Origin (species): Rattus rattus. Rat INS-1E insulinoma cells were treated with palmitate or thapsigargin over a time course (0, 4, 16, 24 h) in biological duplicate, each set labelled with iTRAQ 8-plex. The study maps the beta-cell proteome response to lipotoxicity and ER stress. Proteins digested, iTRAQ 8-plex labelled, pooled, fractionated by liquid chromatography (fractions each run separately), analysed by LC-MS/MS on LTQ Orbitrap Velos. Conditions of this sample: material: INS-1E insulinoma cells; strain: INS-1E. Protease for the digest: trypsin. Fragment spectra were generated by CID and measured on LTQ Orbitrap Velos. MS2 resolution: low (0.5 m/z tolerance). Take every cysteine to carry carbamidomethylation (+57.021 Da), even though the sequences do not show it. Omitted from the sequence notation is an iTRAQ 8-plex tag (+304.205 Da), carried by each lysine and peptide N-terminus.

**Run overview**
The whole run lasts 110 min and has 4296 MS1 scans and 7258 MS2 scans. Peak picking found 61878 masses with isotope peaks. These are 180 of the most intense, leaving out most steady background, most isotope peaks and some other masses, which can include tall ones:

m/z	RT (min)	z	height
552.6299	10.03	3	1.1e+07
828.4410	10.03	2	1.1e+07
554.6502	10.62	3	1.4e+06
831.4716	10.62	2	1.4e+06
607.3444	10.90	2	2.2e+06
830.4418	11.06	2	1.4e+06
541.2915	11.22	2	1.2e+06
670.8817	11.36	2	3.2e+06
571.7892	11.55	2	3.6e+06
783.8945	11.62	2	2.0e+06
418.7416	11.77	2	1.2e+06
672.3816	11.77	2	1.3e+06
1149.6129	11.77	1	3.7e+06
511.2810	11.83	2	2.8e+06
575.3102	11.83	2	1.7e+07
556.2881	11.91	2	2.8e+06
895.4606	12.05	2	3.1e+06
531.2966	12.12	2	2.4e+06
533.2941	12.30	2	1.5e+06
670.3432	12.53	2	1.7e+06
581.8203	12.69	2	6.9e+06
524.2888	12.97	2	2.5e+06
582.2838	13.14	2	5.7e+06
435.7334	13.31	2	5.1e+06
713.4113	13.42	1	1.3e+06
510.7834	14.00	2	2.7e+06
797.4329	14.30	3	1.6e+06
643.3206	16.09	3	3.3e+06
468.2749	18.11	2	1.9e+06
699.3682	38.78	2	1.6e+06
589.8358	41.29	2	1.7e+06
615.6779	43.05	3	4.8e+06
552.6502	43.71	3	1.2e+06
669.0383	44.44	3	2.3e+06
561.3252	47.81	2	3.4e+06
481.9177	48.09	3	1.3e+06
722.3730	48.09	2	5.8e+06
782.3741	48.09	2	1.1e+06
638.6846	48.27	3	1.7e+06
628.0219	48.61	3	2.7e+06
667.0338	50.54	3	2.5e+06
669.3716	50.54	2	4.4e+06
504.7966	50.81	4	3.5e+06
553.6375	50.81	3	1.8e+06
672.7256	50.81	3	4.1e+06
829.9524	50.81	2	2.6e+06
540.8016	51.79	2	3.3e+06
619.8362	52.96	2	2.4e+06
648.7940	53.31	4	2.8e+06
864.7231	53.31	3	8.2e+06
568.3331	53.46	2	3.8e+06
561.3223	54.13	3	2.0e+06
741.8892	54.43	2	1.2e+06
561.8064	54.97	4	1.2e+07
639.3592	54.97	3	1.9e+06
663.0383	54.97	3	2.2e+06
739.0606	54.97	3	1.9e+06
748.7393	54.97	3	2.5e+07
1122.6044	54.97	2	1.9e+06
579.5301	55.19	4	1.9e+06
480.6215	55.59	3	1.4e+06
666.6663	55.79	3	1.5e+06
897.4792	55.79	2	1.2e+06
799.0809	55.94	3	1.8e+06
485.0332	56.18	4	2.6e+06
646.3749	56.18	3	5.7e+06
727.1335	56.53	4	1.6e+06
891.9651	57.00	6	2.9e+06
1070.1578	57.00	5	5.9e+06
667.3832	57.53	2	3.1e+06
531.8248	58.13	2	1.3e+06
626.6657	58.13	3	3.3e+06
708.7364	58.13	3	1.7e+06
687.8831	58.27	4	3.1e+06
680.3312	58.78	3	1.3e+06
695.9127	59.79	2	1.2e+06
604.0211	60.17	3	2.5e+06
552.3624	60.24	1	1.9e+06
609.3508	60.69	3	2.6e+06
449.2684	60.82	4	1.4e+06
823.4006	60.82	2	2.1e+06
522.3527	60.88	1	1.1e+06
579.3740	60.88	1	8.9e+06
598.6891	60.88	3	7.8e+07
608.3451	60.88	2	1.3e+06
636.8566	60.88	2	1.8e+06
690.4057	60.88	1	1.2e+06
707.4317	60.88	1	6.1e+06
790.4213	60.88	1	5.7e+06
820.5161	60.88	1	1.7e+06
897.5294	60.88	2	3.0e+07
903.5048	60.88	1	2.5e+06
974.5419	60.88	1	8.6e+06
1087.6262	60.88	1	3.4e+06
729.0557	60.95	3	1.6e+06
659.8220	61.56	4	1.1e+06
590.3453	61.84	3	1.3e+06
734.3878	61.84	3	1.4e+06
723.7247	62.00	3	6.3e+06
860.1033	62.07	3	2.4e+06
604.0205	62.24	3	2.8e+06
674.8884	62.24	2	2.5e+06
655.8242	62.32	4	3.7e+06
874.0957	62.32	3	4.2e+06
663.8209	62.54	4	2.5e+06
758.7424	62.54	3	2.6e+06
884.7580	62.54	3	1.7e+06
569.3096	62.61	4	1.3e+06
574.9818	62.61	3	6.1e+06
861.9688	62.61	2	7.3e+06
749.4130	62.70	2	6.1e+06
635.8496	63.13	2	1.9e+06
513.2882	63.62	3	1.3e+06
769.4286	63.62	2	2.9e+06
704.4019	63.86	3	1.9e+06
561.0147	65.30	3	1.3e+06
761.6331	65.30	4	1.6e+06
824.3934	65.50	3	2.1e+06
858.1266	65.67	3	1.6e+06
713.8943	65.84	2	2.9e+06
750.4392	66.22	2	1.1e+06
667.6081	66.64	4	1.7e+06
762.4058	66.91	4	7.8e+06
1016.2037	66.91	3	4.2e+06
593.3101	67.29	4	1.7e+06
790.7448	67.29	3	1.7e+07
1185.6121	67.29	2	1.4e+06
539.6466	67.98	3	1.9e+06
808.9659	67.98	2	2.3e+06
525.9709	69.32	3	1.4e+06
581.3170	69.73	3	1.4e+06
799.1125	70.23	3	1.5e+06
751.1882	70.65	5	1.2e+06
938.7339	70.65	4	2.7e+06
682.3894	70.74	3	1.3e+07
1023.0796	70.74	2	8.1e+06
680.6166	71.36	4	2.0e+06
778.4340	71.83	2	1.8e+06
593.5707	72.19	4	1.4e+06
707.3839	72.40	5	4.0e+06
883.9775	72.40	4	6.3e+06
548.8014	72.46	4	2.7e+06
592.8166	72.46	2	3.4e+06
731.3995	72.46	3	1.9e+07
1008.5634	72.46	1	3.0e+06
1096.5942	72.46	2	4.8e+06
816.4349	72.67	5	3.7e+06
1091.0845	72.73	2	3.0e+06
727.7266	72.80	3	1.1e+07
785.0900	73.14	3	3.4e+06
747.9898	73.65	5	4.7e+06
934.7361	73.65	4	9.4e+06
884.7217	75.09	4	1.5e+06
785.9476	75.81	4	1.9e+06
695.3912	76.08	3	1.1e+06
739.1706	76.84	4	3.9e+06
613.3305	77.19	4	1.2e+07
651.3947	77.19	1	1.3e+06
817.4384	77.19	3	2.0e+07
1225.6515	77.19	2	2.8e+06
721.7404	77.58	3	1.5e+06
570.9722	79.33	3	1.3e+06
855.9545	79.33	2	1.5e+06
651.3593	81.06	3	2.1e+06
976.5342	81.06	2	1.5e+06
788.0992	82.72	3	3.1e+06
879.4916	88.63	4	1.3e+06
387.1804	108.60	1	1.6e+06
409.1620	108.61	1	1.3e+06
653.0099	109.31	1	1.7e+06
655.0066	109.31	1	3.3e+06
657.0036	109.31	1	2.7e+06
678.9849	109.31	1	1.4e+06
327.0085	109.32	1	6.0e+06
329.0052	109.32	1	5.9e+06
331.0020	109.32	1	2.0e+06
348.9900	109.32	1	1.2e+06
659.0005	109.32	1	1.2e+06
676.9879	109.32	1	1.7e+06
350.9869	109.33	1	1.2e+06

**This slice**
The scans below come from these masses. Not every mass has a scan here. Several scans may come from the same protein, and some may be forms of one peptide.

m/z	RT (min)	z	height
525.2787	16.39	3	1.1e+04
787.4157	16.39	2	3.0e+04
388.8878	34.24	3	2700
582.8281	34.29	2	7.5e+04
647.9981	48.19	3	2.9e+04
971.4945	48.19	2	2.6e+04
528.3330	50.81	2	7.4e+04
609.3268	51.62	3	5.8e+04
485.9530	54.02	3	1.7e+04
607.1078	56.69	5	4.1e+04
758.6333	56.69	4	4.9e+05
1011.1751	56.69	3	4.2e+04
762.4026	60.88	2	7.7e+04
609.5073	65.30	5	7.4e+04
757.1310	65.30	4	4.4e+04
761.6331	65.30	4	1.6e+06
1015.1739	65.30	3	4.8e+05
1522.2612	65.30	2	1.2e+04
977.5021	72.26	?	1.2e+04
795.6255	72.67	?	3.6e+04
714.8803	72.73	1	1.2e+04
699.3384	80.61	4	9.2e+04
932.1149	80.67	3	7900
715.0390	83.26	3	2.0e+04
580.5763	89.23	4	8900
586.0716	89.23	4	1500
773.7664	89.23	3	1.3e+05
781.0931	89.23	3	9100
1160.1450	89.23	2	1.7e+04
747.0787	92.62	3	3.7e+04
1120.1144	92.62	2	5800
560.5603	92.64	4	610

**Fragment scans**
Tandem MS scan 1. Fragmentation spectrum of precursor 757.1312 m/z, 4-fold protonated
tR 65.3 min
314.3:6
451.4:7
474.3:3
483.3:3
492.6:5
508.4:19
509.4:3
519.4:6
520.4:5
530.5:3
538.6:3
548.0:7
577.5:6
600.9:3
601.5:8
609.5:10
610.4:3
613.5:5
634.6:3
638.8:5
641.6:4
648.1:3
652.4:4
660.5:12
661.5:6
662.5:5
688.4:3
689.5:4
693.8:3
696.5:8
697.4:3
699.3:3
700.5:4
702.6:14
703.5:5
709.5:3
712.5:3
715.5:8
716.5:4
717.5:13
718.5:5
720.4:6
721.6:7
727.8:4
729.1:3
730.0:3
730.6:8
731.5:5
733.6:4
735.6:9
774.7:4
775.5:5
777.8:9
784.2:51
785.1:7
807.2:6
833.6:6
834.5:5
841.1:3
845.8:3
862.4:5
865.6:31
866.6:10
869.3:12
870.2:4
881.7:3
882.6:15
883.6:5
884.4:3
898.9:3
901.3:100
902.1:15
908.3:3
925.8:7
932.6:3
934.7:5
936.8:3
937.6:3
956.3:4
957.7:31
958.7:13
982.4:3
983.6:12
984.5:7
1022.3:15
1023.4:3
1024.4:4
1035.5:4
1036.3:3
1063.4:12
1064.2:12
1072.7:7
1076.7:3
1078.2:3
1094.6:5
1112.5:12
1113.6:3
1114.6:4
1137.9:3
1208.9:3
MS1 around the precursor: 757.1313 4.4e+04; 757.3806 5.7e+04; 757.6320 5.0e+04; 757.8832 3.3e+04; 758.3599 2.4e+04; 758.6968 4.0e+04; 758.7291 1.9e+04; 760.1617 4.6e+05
Interpreted peaks:
y1 +K	451.4
y2 +G	508.4
y3 +T	609.5
y5 +GS[Dehydrated]	735.6
y6 +F	882.6
y7 +T	983.6
y8 +E	1112.5
b5	720.4
b12²⁺	784.2
b13²⁺ +Y	865.6
b14²⁺ +A	901.3
b15²⁺ +I	957.7
b16²⁺ +E	1022.3
y4-H2O	660.5
y5-H2O	717.5
b4-H2O	601.5
y2 M+1	509.4
y3 M+1	610.4
y6 M+1	883.6
y7 M+1	984.5
y8 M+1	1113.6
Call: GGEATRM[Oxidation]EEGEVYAIETFGS[Dehydrated]TGK, probability 65%; or GGEATRM[Oxidation]EEGEVYAIETFGST[Dehydrated]GK, probability 15%; or GGEATRM[Oxidation]EEGEVYAIET[Dehydrated]FGSTGK, probability 10%; or other, probability 10%
Source protein: Methionine aminopeptidase 2 (Metap2, P38062, Rattus norvegicus)

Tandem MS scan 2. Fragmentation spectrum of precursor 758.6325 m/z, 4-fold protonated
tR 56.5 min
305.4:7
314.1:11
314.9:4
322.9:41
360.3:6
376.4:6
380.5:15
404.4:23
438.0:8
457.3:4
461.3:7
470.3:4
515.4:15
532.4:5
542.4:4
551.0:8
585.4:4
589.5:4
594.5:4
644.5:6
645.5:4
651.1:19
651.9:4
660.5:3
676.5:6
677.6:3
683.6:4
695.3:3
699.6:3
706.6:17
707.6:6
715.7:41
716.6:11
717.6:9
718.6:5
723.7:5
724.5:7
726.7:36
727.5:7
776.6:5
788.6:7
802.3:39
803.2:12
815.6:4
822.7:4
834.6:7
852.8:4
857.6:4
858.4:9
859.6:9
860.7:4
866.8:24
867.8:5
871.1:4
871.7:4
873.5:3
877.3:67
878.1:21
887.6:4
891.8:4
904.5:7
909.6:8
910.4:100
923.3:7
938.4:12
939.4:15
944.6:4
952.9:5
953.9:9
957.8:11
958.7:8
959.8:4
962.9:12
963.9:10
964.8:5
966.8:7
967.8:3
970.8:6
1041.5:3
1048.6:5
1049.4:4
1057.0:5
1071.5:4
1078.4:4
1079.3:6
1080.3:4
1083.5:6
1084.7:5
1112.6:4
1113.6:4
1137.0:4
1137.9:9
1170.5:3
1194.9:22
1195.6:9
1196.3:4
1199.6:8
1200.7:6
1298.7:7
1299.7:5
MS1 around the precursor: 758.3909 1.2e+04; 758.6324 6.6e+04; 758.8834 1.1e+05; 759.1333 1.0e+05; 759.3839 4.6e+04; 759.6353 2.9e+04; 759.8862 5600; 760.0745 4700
Interpreted peaks:
y3 +ANR	360.3
y5 +QR	644.5
y5²⁺	322.9
y6²⁺ +D	380.5
y7²⁺ +D	438.0
y11²⁺	651.1
y12²⁺ +E	715.7
y25³⁺	877.3
b1 +V	404.4
b2 +G	461.3
b3 +A	532.4
b4 +G	589.5
b5 +A	660.5
b7 +GA	788.6
b8 +A	859.6
b14²⁺	802.3
b15²⁺ +E	866.8
b21²⁺	1194.9
b17-H2O²⁺	957.8
a1	376.4
b8 M+1	860.7
Call: VGAGAGAAPFREVDEISPEDDQRANR, probability 99%
Source protein: RNA-binding protein 15 (Rbm15, M0R3Z8, Rattus norvegicus)

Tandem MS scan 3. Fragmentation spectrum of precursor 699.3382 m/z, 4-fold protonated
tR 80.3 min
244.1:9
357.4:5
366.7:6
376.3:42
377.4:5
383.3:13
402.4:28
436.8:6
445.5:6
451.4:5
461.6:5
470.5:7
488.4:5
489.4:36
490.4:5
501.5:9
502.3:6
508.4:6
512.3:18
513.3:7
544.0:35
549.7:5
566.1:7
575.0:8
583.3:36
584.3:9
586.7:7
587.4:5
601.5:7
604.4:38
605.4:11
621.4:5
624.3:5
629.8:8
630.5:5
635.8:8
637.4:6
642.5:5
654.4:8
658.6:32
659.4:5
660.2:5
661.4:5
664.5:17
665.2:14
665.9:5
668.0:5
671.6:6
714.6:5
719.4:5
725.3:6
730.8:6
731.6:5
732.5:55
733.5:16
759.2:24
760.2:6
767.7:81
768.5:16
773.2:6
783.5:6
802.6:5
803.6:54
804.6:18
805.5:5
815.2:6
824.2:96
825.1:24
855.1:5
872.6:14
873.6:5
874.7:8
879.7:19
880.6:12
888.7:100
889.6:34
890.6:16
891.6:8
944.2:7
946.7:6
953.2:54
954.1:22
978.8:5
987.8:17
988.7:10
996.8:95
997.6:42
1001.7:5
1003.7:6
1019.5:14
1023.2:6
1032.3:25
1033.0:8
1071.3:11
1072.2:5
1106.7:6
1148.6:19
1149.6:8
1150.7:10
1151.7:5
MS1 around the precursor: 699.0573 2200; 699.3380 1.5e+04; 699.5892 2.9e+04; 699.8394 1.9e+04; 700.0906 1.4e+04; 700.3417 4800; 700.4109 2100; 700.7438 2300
Interpreted peaks:
y3 +AHR	383.3
y4 +E	512.3
y5 +A	583.3
y6 +A	654.4
y7 +E	783.5
y10²⁺ +DFR	601.5
y11²⁺ +N	658.6
y12²⁺ +W[Dioxidation]	767.7
y13²⁺ +I	824.2
y14²⁺ +E	888.7
y15²⁺ +E	953.2
y16²⁺ +S	996.8
y17²⁺ +A	1032.3
b1 +A	376.3
b2 +L	489.4
b3 +D	604.4
b4 +Q	732.5
b5 +A	803.6
b5²⁺	402.4
b7 +SE	1019.5
b8 +E	1148.6
b15²⁺	1071.3
y6-NH3	637.4
y14-H2O²⁺	879.7
b6-H2O	872.6
b1 M+1	377.4
b2 M+1	490.4
y4 M+1	513.3
y5 M+1	584.3
b3 M+1	605.4
b4 M+1	733.5
b5 M+1	804.6
b8 M+1	1149.6
Call: ALDQASEEIW[Dioxidation]NDFREAAEAHR, probability 90%
Source protein: Methionine aminopeptidase 2 (Metap2, P38062, Rattus norvegicus)

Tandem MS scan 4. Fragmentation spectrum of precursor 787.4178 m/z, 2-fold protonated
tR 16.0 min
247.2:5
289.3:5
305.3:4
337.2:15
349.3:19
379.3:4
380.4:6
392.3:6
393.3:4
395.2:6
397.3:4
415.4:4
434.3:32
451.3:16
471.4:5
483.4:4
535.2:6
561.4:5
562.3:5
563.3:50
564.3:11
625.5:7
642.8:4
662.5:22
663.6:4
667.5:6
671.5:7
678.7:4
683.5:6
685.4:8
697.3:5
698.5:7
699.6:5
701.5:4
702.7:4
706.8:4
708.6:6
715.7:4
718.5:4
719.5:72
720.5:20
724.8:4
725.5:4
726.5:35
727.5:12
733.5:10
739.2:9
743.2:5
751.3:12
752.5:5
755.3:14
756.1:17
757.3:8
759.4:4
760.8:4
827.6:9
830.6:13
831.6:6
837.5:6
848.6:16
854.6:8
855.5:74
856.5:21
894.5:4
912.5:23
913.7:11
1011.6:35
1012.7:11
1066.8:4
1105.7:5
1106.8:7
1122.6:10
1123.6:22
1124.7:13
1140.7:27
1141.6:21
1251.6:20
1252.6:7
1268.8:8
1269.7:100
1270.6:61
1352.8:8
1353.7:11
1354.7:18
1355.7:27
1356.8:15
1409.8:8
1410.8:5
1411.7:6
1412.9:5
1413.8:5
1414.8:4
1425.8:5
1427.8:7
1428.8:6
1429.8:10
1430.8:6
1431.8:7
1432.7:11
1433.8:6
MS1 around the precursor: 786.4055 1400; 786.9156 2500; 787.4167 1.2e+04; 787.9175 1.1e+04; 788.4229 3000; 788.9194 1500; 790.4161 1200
Interpreted peaks:
y1 +K	451.3
y3 +PN	662.5
y4 +G	719.5
y5 +E	848.6
y6 +Y	1011.6
y7 +E	1140.7
b1 +E	434.3
b2 +E	563.3
b3 +Y	726.5
b4 +E	855.5
b5 +G	912.5
y4-H2O	701.5
y5-H2O	830.6
y7-H2O	1122.6
b3-H2O	708.6
b4-H2O	837.5
b5-H2O	894.5
b7-H2O	1105.7
a3	698.5
b7 or y7-NH3	1123.6
b2 M+1	564.3
y3 M+1	663.6
y4 M+1	720.5
b3 M+1	727.5
b4 M+1	856.5
b5 M+1	913.7
y6 M+1	1012.7
y7 M+1	1141.6
Call: EEYEGPNK, probability 99%
Source protein: Splicing factor proline and glutamine rich (Sfpq, A0ABZ3NND6, Rattus norvegicus)

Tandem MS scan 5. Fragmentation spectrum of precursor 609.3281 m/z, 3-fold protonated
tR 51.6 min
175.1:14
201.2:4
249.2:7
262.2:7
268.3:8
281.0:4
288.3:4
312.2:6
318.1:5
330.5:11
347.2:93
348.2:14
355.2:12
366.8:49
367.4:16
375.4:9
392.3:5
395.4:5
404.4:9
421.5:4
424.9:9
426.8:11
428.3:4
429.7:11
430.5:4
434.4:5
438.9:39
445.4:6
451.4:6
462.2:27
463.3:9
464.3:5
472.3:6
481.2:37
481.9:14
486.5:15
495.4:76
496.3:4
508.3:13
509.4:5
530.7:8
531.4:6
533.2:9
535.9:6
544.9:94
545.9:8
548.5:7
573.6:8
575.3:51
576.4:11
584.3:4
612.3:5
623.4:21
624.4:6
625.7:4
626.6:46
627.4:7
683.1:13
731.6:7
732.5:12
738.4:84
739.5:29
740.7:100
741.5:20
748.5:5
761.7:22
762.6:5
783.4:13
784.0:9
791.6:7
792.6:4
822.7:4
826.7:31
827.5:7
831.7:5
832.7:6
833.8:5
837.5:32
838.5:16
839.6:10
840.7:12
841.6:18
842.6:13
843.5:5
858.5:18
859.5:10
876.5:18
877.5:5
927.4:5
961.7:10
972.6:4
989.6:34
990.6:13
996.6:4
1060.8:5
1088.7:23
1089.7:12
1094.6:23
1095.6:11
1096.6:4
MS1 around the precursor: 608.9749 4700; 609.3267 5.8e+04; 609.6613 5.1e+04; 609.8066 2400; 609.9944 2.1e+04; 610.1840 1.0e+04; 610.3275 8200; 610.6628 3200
Interpreted peaks:
y1 +R	175.1
y3 +GD	347.2
y4 +D	462.2
y5 +L	575.3
y6 +Y	738.4
y7 +V	837.5
y10 +GSI	1094.6
b1 +V	404.4
b4 +RGD	732.5
b4²⁺	366.8
b6 +GS	876.5
b6²⁺	438.9
b7 +I	989.6
b7²⁺	495.4
b8 +V	1088.7
b8²⁺	544.9
b9²⁺ +Y	626.6
b10²⁺ +L	683.1
b11²⁺ +D	740.7
b13²⁺ +GD	826.7
b6-H2O	858.5
b7-NH3	972.6
b7-H2O²⁺	486.5
y4 M+1	463.3
y5 M+1	576.4
y6 M+1	739.5
y7 M+1	838.5
b6 M+1	877.5
b7 M+1	990.6
b8 M+1	1089.7
y10 M+1	1095.6
Call: VRGDGSIVYLDGDR, probability 99%
Source protein: Deubiquitinating protein VCPIP1 (Vcpip1, Q8CF97, Rattus norvegicus)

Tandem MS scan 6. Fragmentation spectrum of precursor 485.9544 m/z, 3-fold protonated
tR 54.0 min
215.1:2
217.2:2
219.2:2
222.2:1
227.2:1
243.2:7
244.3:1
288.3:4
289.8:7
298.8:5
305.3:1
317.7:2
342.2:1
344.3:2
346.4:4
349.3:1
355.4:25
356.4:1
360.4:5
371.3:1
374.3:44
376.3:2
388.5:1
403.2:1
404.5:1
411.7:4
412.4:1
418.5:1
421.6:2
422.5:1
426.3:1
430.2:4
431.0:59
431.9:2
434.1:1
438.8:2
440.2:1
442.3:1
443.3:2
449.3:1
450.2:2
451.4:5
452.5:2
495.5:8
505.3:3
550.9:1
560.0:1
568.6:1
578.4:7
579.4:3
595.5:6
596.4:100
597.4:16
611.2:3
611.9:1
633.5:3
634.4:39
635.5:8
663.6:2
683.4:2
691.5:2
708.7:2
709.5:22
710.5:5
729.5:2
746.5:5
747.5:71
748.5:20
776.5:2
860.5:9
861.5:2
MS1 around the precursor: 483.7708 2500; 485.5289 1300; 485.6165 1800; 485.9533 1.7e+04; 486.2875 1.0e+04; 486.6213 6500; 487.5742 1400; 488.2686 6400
Interpreted peaks:
y6	634.4
y6²⁺	317.7
y7 +L	747.5
y7²⁺	374.3
y8 +L	860.5
y8²⁺	431.0
b1 +A	376.3
b3 +YG	596.4
b4 +L	709.5
b4²⁺	355.4
b3-H2O	578.4
b3-H2O M+1	579.4
b3 M+1	597.4
y6 M+1	635.5
b4 M+1	710.5
y7 M+1	748.5
y8 M+1	861.5
Call: AYGLLVATTSR, probability 55%; or other, probability 45%
Source protein: Neurexin-3 (Nrxn3, Q07310, Rattus norvegicus), if the peptide is right

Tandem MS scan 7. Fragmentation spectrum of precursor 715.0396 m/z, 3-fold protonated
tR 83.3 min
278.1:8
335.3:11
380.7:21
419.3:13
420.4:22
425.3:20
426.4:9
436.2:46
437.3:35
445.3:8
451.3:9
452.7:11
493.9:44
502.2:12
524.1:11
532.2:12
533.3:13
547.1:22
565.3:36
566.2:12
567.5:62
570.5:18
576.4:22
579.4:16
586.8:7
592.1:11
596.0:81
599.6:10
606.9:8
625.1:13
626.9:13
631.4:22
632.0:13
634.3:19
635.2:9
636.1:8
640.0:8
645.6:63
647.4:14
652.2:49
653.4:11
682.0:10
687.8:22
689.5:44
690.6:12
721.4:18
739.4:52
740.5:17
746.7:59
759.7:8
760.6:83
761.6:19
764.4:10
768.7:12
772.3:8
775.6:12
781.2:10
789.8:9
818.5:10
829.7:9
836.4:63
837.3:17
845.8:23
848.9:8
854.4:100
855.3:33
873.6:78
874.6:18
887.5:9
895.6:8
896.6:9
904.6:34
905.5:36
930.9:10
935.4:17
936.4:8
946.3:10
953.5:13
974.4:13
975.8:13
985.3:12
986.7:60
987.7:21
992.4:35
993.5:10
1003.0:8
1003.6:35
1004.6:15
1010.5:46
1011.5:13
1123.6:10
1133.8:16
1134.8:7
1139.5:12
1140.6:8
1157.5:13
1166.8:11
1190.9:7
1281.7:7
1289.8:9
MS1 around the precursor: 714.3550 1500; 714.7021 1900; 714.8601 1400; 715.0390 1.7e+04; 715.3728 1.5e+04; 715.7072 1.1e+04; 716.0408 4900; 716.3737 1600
Interpreted peaks:
y2 +CR	335.3
y3 +T	436.2
y4 +E	565.3
y5 +S	652.2
y6 +S	739.4
y7 +D	854.4
y8 +V	953.5
y9 +G	1010.5
y10 +M[Oxidation]	1157.5
y10²⁺	579.4
b3 +GTL	576.4
b4 +I	689.5
b5 +A	760.6
b6 +L	873.6
b7 +L	986.7
b8 +M[Oxidation]	1133.8
b8²⁺	567.5
b9 +G	1190.9
b9²⁺	596.0
b10 +V	1289.8
b10²⁺	645.6
b12²⁺ +DS	746.7
b16²⁺	985.3
y5-H2O	634.3
y6-H2O	721.4
b2-H2O	445.3
b9-H2O²⁺	586.8
b13-H2O²⁺	781.2
y4 M+1	566.2
y5-H2O M+1	635.2
y5 M+1	653.4
b4 M+1	690.6
y6 M+1	740.5
b5 M+1	761.6
y7 M+1	855.3
b6 M+1	874.6
b7 M+1	987.7
y9 M+1	1011.5
b8 M+1	1134.8
Call: GTLIALLM[Oxidation]GVDSSETCR, probability 99%
Source protein: BAG family molecular chaperone regulator 5 (Bag5, Q5QJC9, Rattus norvegicus)

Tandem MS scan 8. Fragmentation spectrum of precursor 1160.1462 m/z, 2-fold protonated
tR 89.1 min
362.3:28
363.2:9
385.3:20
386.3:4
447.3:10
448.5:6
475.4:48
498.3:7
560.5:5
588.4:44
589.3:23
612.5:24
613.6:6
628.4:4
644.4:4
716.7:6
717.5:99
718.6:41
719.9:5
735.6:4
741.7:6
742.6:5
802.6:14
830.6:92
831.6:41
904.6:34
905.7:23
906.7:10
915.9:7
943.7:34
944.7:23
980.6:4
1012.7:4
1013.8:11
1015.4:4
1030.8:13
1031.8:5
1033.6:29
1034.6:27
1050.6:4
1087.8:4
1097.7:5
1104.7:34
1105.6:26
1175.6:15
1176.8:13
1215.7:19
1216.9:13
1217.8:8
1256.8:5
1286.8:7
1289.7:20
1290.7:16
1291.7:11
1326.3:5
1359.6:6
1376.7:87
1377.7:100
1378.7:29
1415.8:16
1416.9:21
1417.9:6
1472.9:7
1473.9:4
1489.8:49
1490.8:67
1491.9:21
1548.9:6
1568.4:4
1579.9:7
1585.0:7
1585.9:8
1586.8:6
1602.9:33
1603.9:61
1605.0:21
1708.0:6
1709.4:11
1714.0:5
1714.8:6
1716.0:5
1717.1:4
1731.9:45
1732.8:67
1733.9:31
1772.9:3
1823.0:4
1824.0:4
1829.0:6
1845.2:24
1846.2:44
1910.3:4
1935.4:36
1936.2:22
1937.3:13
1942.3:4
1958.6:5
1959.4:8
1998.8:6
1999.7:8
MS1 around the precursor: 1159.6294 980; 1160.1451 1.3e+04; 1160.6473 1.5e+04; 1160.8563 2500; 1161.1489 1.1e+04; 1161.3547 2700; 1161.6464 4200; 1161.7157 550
Interpreted peaks:
y3 +PIR	385.3
y4 +I	498.3
y5 +N	612.5
y7 +YE	904.6
y8 +E	1033.6
y9 +A	1104.7
y10 +A	1175.6
y11 +N	1289.7
y12 +S	1376.7
y13 +I	1489.8
y14 +I	1602.9
y15 +E	1731.9
b1 +G	362.3
b2 +L	475.4
b4 +IE	717.5
b5 +I	830.6
b6 +I	943.7
b7 +S	1030.8
b9 +NA	1215.7
b10 +A	1286.8
b11 +E	1415.8
b13 +YE	1708.0
y13-NH3	1472.9
y14-H2O	1585.0
y14-NH3	1585.9
y15-H2O	1714.0
b7-H2O	1012.7
a2	447.3
a3	560.5
a5	802.6
b3 or y10²⁺	588.4
b1 M+1	363.2
y3 M+1	386.3
y5 M+1	613.6
b4 M+1	718.6
b5 M+1	831.6
y7 M+1	905.7
b6 M+1	944.7
b7 M+1	1031.8
y9 M+1	1105.6
y10 M+1	1176.8
b9 M+1	1216.9
y11 M+1	1290.7
y13-NH3 M+1	1473.9
y14-NH3 M+1	1586.8
Call: GLIEIISNAAEYENIPIR, probability 99%
Source protein: U5 small nuclear ribonucleoprotein 200 kDa helicase (Snrnp200, F1LNJ2, Rattus norvegicus)

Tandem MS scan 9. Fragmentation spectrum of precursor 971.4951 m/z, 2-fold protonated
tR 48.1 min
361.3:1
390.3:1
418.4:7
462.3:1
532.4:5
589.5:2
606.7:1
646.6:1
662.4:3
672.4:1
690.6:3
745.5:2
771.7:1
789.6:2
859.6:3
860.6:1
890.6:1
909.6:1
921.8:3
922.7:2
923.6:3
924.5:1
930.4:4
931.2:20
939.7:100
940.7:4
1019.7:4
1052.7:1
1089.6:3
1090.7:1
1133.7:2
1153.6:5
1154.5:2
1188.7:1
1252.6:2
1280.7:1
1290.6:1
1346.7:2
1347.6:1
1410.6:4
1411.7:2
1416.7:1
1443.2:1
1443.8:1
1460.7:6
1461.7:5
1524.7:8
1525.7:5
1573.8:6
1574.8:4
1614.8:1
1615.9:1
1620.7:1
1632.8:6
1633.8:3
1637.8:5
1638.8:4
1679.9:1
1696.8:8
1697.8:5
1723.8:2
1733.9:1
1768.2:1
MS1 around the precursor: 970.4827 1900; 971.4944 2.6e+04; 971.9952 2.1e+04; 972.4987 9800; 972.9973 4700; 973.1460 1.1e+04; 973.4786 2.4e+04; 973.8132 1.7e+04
Interpreted peaks:
y4	462.3
y6 +SL	662.4
y8 +NM[Oxidation]	923.6
y10 +TE	1153.6
y14	1524.7
b1 +I	418.4
b2 +N	532.4
b4 +GT	690.6
b5 +V	789.6
b7 +TE	1019.7
b8 +N	1133.7
b9 +M[Oxidation]	1280.7
b13	1696.8
y8 M+1	924.5
y10 M+1	1154.5
y14 M+1	1525.7
b13 M+1	1697.8
Call: INGTVTENM[Oxidation]SLTDAR, probability 99%
Source protein: Tight junction protein 2 (Tjp2, A0ABK0LFN1, Rattus norvegicus)

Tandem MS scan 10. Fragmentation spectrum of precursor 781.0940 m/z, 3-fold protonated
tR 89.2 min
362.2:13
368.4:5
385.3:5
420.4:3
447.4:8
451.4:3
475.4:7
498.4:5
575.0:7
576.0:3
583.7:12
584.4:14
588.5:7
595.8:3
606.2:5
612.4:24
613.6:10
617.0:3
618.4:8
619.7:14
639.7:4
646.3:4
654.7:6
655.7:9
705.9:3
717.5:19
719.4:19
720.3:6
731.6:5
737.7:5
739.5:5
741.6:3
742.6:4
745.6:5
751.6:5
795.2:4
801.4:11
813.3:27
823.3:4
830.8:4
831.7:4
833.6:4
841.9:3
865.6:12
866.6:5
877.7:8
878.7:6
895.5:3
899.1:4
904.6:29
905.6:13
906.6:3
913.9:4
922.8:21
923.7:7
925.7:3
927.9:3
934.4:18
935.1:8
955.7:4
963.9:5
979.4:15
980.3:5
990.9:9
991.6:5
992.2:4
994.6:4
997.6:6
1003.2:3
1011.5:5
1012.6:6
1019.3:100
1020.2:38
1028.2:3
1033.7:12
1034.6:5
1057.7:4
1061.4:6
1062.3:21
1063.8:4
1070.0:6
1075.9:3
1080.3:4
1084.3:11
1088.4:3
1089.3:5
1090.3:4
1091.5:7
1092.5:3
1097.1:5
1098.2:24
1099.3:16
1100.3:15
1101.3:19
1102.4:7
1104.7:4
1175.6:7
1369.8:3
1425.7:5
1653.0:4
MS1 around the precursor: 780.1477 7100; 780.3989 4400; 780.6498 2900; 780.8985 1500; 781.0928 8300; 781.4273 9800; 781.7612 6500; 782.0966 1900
Relative to scan 8, this peptide measures about 21.98 Da heavier. The peaks in common include that scan's b2, y3, y4, y5, y7, y8, y9 and y10. Moved by the same mass: that scan's b4 to 739.5.
Interpreted peaks:
y3 +PIR	385.3
y4 +I	498.4
y5 +N	612.4
y6 +E	741.6
y7 +Y	904.6
y8 +E	1033.7
y9 +A	1104.7
y10 +A	1175.6
y13²⁺ +ISN	745.6
y15²⁺ +E[Cation:Na]I	877.7
y16²⁺ +I	934.4
y17²⁺ +L	990.9
b1 +G	362.2
b2 +L	475.4
b4 +IE[Cation:Na]	739.5
b9²⁺	619.7
b11²⁺ +AE	719.4
b12²⁺ +Y	801.4
b13²⁺ +E	865.6
b14²⁺ +N	922.8
b15²⁺ +I	979.4
b17²⁺ +PI	1084.3
a2	447.4
y5 M+1	613.6
y7 M+1	905.6
Call: GLIEIISNAAEYENIPIR with a sodium ion in place of a proton (+21.982 Da); the site is not settled, probability 90%
Source protein: U5 small nuclear ribonucleoprotein 200 kDa helicase (Snrnp200, F1LNJ2, Rattus norvegicus)

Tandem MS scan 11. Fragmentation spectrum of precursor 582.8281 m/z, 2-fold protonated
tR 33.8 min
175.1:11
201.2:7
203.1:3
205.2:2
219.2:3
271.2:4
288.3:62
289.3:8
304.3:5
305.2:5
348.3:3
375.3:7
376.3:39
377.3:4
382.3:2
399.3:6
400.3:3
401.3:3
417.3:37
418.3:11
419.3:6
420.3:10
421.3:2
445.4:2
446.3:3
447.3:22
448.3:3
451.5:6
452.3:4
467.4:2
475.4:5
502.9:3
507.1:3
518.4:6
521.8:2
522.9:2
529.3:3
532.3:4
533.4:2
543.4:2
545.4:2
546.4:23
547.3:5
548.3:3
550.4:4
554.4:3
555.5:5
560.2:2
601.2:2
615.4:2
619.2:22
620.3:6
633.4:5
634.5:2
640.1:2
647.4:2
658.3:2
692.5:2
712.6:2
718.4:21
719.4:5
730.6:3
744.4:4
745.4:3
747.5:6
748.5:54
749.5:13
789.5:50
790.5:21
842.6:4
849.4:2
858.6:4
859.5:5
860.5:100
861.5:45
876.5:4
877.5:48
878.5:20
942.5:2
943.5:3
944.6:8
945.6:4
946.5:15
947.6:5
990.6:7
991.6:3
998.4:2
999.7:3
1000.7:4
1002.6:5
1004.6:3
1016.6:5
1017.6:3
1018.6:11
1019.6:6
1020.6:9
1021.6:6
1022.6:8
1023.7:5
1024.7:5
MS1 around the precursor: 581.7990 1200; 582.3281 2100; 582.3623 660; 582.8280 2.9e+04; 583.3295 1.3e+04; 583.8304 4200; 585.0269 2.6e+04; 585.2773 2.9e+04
Interpreted peaks:
y1 +R	175.1
y2 +L	288.3
y3 +E	417.3
y4 +D	532.3
y5 +S	619.2
y6 +V	718.4
y7 +A	789.5
b1 +A	376.3
b2 +A	447.3
b3 +V	546.4
b4 +S	633.4
b5 +D	748.5
b6 +E	877.5
b7 +L	990.6
y2-NH3	271.2
y3-H2O	399.3
b6-H2O	859.5
a1	348.3
a3	518.4
b1 M+1	377.3
y3 M+1	418.3
b2 M+1	448.3
b3 M+1	547.3
y5 M+1	620.3
b4 M+1	634.5
y6 M+1	719.4
b5 M+1	749.5
y7 M+1	790.5
b6 M+1	878.5
b7 M+1	991.6
Call: AAVSDELR, probability 95%
Source protein: FERM domain containing 4A (Frmd4a, A0A8I6AR03, Rattus norvegicus)

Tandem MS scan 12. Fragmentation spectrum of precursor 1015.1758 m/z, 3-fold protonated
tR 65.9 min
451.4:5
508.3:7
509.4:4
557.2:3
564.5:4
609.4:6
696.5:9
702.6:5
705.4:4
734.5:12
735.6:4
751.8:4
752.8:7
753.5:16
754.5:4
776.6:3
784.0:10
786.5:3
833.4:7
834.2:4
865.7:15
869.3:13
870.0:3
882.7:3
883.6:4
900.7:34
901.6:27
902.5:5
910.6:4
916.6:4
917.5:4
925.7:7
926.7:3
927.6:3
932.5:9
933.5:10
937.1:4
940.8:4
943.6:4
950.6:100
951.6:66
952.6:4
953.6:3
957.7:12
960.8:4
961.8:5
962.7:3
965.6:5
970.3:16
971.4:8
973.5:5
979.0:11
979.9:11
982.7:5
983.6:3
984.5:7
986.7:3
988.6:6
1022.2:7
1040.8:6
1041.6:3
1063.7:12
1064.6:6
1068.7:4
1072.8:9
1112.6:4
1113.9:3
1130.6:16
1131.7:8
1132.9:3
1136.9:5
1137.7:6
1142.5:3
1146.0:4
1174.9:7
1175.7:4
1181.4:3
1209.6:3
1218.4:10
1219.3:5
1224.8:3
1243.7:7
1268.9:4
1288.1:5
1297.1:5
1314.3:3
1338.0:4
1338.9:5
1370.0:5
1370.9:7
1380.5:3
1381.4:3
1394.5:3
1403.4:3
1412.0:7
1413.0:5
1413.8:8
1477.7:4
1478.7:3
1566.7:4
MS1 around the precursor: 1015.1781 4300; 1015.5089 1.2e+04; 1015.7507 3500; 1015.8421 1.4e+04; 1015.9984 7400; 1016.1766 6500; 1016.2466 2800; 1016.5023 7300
Interpreted peaks:
y1 +K	451.4
y2 +G	508.3
y3 +T	609.4
y4 +S	696.5
y5 +G	753.5
y6 +F	900.7
y8 +ET	1130.6
y9 +I	1243.7
y11 +YA	1477.7
b11²⁺	734.5
b12 +V	1566.7
b12²⁺	784.0
b13²⁺ +Y	865.7
b15²⁺ +AI	957.7
b17²⁺ +ET	1072.8
b20²⁺ +FGS	1218.4
b17-H2O²⁺	1063.7
y5 M+1	754.5
y8 M+1	1131.7
y11 M+1	1478.7
Call: GGEATRM[Oxidation]EEGEVYAIETFGSTGK, probability 99%
Source protein: Methionine aminopeptidase 2 (Metap2, P38062, Rattus norvegicus)

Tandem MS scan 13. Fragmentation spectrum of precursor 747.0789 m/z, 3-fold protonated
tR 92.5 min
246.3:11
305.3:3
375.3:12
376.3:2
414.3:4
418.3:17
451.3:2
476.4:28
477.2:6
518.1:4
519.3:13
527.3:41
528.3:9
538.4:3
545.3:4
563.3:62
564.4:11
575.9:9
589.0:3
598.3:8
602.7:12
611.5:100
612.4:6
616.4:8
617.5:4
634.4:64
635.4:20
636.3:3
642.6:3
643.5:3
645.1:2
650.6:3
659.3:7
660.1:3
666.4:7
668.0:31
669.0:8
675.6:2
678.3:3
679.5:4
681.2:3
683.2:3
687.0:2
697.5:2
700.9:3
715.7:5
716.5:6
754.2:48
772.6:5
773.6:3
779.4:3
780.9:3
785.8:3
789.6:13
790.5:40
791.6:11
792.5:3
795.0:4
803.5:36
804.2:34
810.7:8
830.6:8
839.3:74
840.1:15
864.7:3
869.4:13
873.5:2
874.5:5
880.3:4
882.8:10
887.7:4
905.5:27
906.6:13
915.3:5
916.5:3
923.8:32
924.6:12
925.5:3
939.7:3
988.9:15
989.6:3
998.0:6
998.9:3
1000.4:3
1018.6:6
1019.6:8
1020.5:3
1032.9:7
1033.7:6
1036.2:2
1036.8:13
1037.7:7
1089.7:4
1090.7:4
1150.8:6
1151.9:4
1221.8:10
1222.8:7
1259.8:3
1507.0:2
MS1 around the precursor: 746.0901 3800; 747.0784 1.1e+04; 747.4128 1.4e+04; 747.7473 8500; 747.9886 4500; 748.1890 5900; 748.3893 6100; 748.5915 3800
Interpreted peaks:
y2 +AR	246.3
y3 +E	375.3
y4 +T	476.4
y5 +S	563.3
y6 +A	634.4
y8 +GV	790.5
y9 +D	905.5
y10 +L	1018.6
y11 +A	1089.7
y14²⁺ +LLN	715.7
b1 +L	418.3
b3 +TF	666.4
b7	1036.8
b8 +N	1150.8
b8²⁺	575.9
b9 +A	1221.8
b9²⁺	611.5
b10²⁺ +L	668.0
b12 +DG	1507.0
b12²⁺	754.2
b13²⁺ +V	803.5
b14²⁺ +A	839.3
b15²⁺ +S	882.8
y6-H2O	616.4
y8-H2O	772.6
b17-H2O²⁺	988.9
y12²⁺ or b9-H2O²⁺	602.7
y3 M+1	376.3
y4 M+1	477.2
y5 M+1	564.4
y6-H2O M+1	617.5
y6 M+1	635.4
y8-H2O M+1	773.6
y8 M+1	791.6
y9 M+1	906.6
b7 M+1	1037.7
b8 M+1	1151.9
b9 M+1	1222.8
Call: LTFSGLLNALDGVASTEAR, probability 99%
Source protein: Mitochondrial chaperone BCS1 (Bcs1l, A6JVV4, Rattus norvegicus)

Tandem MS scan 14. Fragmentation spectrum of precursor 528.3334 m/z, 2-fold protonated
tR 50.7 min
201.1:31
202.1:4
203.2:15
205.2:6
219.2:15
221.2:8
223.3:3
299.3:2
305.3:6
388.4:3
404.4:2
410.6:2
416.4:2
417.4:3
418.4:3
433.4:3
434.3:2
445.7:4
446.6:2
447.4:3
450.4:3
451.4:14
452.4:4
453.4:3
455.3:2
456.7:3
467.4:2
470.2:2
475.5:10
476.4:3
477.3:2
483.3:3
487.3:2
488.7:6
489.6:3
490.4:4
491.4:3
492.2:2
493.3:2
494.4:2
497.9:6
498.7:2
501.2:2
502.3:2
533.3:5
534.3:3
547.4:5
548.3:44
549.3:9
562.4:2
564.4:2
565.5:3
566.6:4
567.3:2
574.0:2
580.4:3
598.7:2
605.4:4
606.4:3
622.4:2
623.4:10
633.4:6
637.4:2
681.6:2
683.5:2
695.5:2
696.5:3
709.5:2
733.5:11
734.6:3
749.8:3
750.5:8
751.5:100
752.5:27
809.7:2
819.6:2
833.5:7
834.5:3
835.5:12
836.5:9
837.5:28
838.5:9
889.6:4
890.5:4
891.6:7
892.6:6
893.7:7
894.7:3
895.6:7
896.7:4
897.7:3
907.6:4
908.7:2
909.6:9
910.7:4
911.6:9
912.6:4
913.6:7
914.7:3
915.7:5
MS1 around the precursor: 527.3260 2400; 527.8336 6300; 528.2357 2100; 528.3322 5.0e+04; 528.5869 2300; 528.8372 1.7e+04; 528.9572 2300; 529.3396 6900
Interpreted peaks: none made
Call: not identified

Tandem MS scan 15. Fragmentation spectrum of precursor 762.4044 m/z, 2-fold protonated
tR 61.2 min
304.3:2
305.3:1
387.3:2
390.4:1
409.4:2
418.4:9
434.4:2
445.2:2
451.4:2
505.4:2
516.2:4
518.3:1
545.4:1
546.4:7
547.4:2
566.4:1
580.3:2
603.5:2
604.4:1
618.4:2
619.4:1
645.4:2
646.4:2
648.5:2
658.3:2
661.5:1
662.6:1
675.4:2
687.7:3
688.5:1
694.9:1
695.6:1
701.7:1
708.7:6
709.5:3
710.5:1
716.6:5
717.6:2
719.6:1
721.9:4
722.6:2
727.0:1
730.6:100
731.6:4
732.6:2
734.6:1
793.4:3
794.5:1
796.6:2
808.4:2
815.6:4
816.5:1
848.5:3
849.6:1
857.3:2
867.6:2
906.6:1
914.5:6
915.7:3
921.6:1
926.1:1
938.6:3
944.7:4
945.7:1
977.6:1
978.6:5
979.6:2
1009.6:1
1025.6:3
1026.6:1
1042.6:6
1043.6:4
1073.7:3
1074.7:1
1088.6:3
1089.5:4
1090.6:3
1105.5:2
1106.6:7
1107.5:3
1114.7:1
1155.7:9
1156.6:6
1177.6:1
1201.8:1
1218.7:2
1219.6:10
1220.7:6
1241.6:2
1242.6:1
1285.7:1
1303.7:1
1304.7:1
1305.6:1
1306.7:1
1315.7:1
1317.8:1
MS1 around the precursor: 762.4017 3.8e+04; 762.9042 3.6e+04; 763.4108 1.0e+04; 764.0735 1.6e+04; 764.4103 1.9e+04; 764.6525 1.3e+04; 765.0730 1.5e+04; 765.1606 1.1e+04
Interpreted peaks:
y4	580.3
y5 +E	709.5
y6 +V	808.4
y8 +GL	978.6
y9 +Q	1106.6
b1 +L	418.4
b2 +Q	546.4
b3 +G	603.5
b4 +L	716.6
b5 +V	815.6
b6 +E	944.7
b7 +E	1073.7
y9-H2O	1088.6
y9-NH3	1089.5
b2 M+1	547.4
y5 M+1	710.5
b4 M+1	717.6
b5 M+1	816.5
b6 M+1	945.7
y8 M+1	979.6
b7 M+1	1074.7
y9-NH3 M+1	1090.6
y9 M+1	1107.5
Call: LQGLVEEM[Oxidation]ER, probability 99%
Source protein: HAUS augmin-like complex, subunit 5 (Haus5, D4AB06, Rattus norvegicus)

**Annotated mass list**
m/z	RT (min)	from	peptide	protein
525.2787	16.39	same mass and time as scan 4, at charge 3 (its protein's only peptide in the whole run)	EEYEGPNK	Sfpq (rests on one peptide)
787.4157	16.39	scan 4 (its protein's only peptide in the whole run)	EEYEGPNK	Sfpq (rests on one peptide)
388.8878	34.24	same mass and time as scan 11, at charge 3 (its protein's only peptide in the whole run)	AAVSDELR	Frmd4a (rests on one peptide)
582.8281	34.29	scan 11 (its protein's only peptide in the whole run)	AAVSDELR	Frmd4a (rests on one peptide)
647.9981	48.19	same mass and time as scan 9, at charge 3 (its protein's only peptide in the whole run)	INGTVTENM[Oxidation]SLTDAR	Tjp2 (rests on one peptide)
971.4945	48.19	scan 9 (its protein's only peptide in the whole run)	INGTVTENM[Oxidation]SLTDAR	Tjp2 (rests on one peptide)
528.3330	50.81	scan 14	unknown	-
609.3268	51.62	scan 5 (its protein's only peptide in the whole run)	VRGDGSIVYLDGDR	Vcpip1 (rests on one peptide)
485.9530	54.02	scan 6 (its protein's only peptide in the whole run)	AYGLLVATTSR (uncertain)	Nrxn3, if the peptide is right (rests on one peptide)
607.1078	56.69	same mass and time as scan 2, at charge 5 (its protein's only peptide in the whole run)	VGAGAGAAPFREVDEISPEDDQRANR	Rbm15 (rests on one peptide)
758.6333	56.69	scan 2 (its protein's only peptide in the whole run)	VGAGAGAAPFREVDEISPEDDQRANR	Rbm15 (rests on one peptide)
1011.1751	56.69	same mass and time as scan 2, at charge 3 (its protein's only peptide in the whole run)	VGAGAGAAPFREVDEISPEDDQRANR	Rbm15 (rests on one peptide)
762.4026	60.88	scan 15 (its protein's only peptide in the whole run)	LQGLVEEM[Oxidation]ER	Haus5 (rests on one peptide)
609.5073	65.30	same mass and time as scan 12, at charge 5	GGEATRM[Oxidation]EEGEVYAIETFGSTGK	Metap2
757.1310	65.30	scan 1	GGEATRM[Oxidation]EEGEVYAIETFGS[Dehydrated]TGK (site uncertain)	Metap2
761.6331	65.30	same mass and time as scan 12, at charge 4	GGEATRM[Oxidation]EEGEVYAIETFGSTGK	Metap2
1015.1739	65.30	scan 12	GGEATRM[Oxidation]EEGEVYAIETFGSTGK	Metap2
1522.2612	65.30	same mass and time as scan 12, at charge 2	GGEATRM[Oxidation]EEGEVYAIETFGSTGK	Metap2
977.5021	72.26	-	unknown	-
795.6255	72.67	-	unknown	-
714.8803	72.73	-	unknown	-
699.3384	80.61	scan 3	ALDQASEEIW[Dioxidation]NDFREAAEAHR	Metap2
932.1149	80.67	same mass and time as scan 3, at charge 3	ALDQASEEIW[Dioxidation]NDFREAAEAHR	Metap2
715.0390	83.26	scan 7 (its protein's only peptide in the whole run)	GTLIALLM[Oxidation]GVDSSETCR	Bag5 (rests on one peptide)
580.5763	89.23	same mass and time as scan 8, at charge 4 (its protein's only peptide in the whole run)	GLIEIISNAAEYENIPIR	Snrnp200 (rests on one peptide)
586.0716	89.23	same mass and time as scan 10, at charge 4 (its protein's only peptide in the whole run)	GLIEIISNAAEYENIPIR plus a sodium ion in place of a proton (+21.982 Da), site not determined	Snrnp200 (rests on one peptide)
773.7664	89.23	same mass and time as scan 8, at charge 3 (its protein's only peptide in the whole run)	GLIEIISNAAEYENIPIR	Snrnp200 (rests on one peptide)
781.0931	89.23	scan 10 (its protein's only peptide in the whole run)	GLIEIISNAAEYENIPIR, carrying a sodium ion in place of a proton (+21.982 Da) at an undetermined site	Snrnp200 (rests on one peptide)
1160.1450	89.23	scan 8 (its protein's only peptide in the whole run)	GLIEIISNAAEYENIPIR	Snrnp200 (rests on one peptide)
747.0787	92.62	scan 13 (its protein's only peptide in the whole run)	LTFSGLLNALDGVASTEAR	Bcs1l (rests on one peptide)
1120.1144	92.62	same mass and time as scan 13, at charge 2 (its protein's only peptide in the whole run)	LTFSGLLNALDGVASTEAR	Bcs1l (rests on one peptide)
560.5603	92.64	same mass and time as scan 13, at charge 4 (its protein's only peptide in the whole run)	LTFSGLLNALDGVASTEAR	Bcs1l (rests on one peptide)

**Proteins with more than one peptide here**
- Scans 1, 3 and 12: 2 peptides of Methionine aminopeptidase 2 (Metap2, P38062, Rattus norvegicus). These scans cover residues 157-177 and 349-371 of its 478 residues.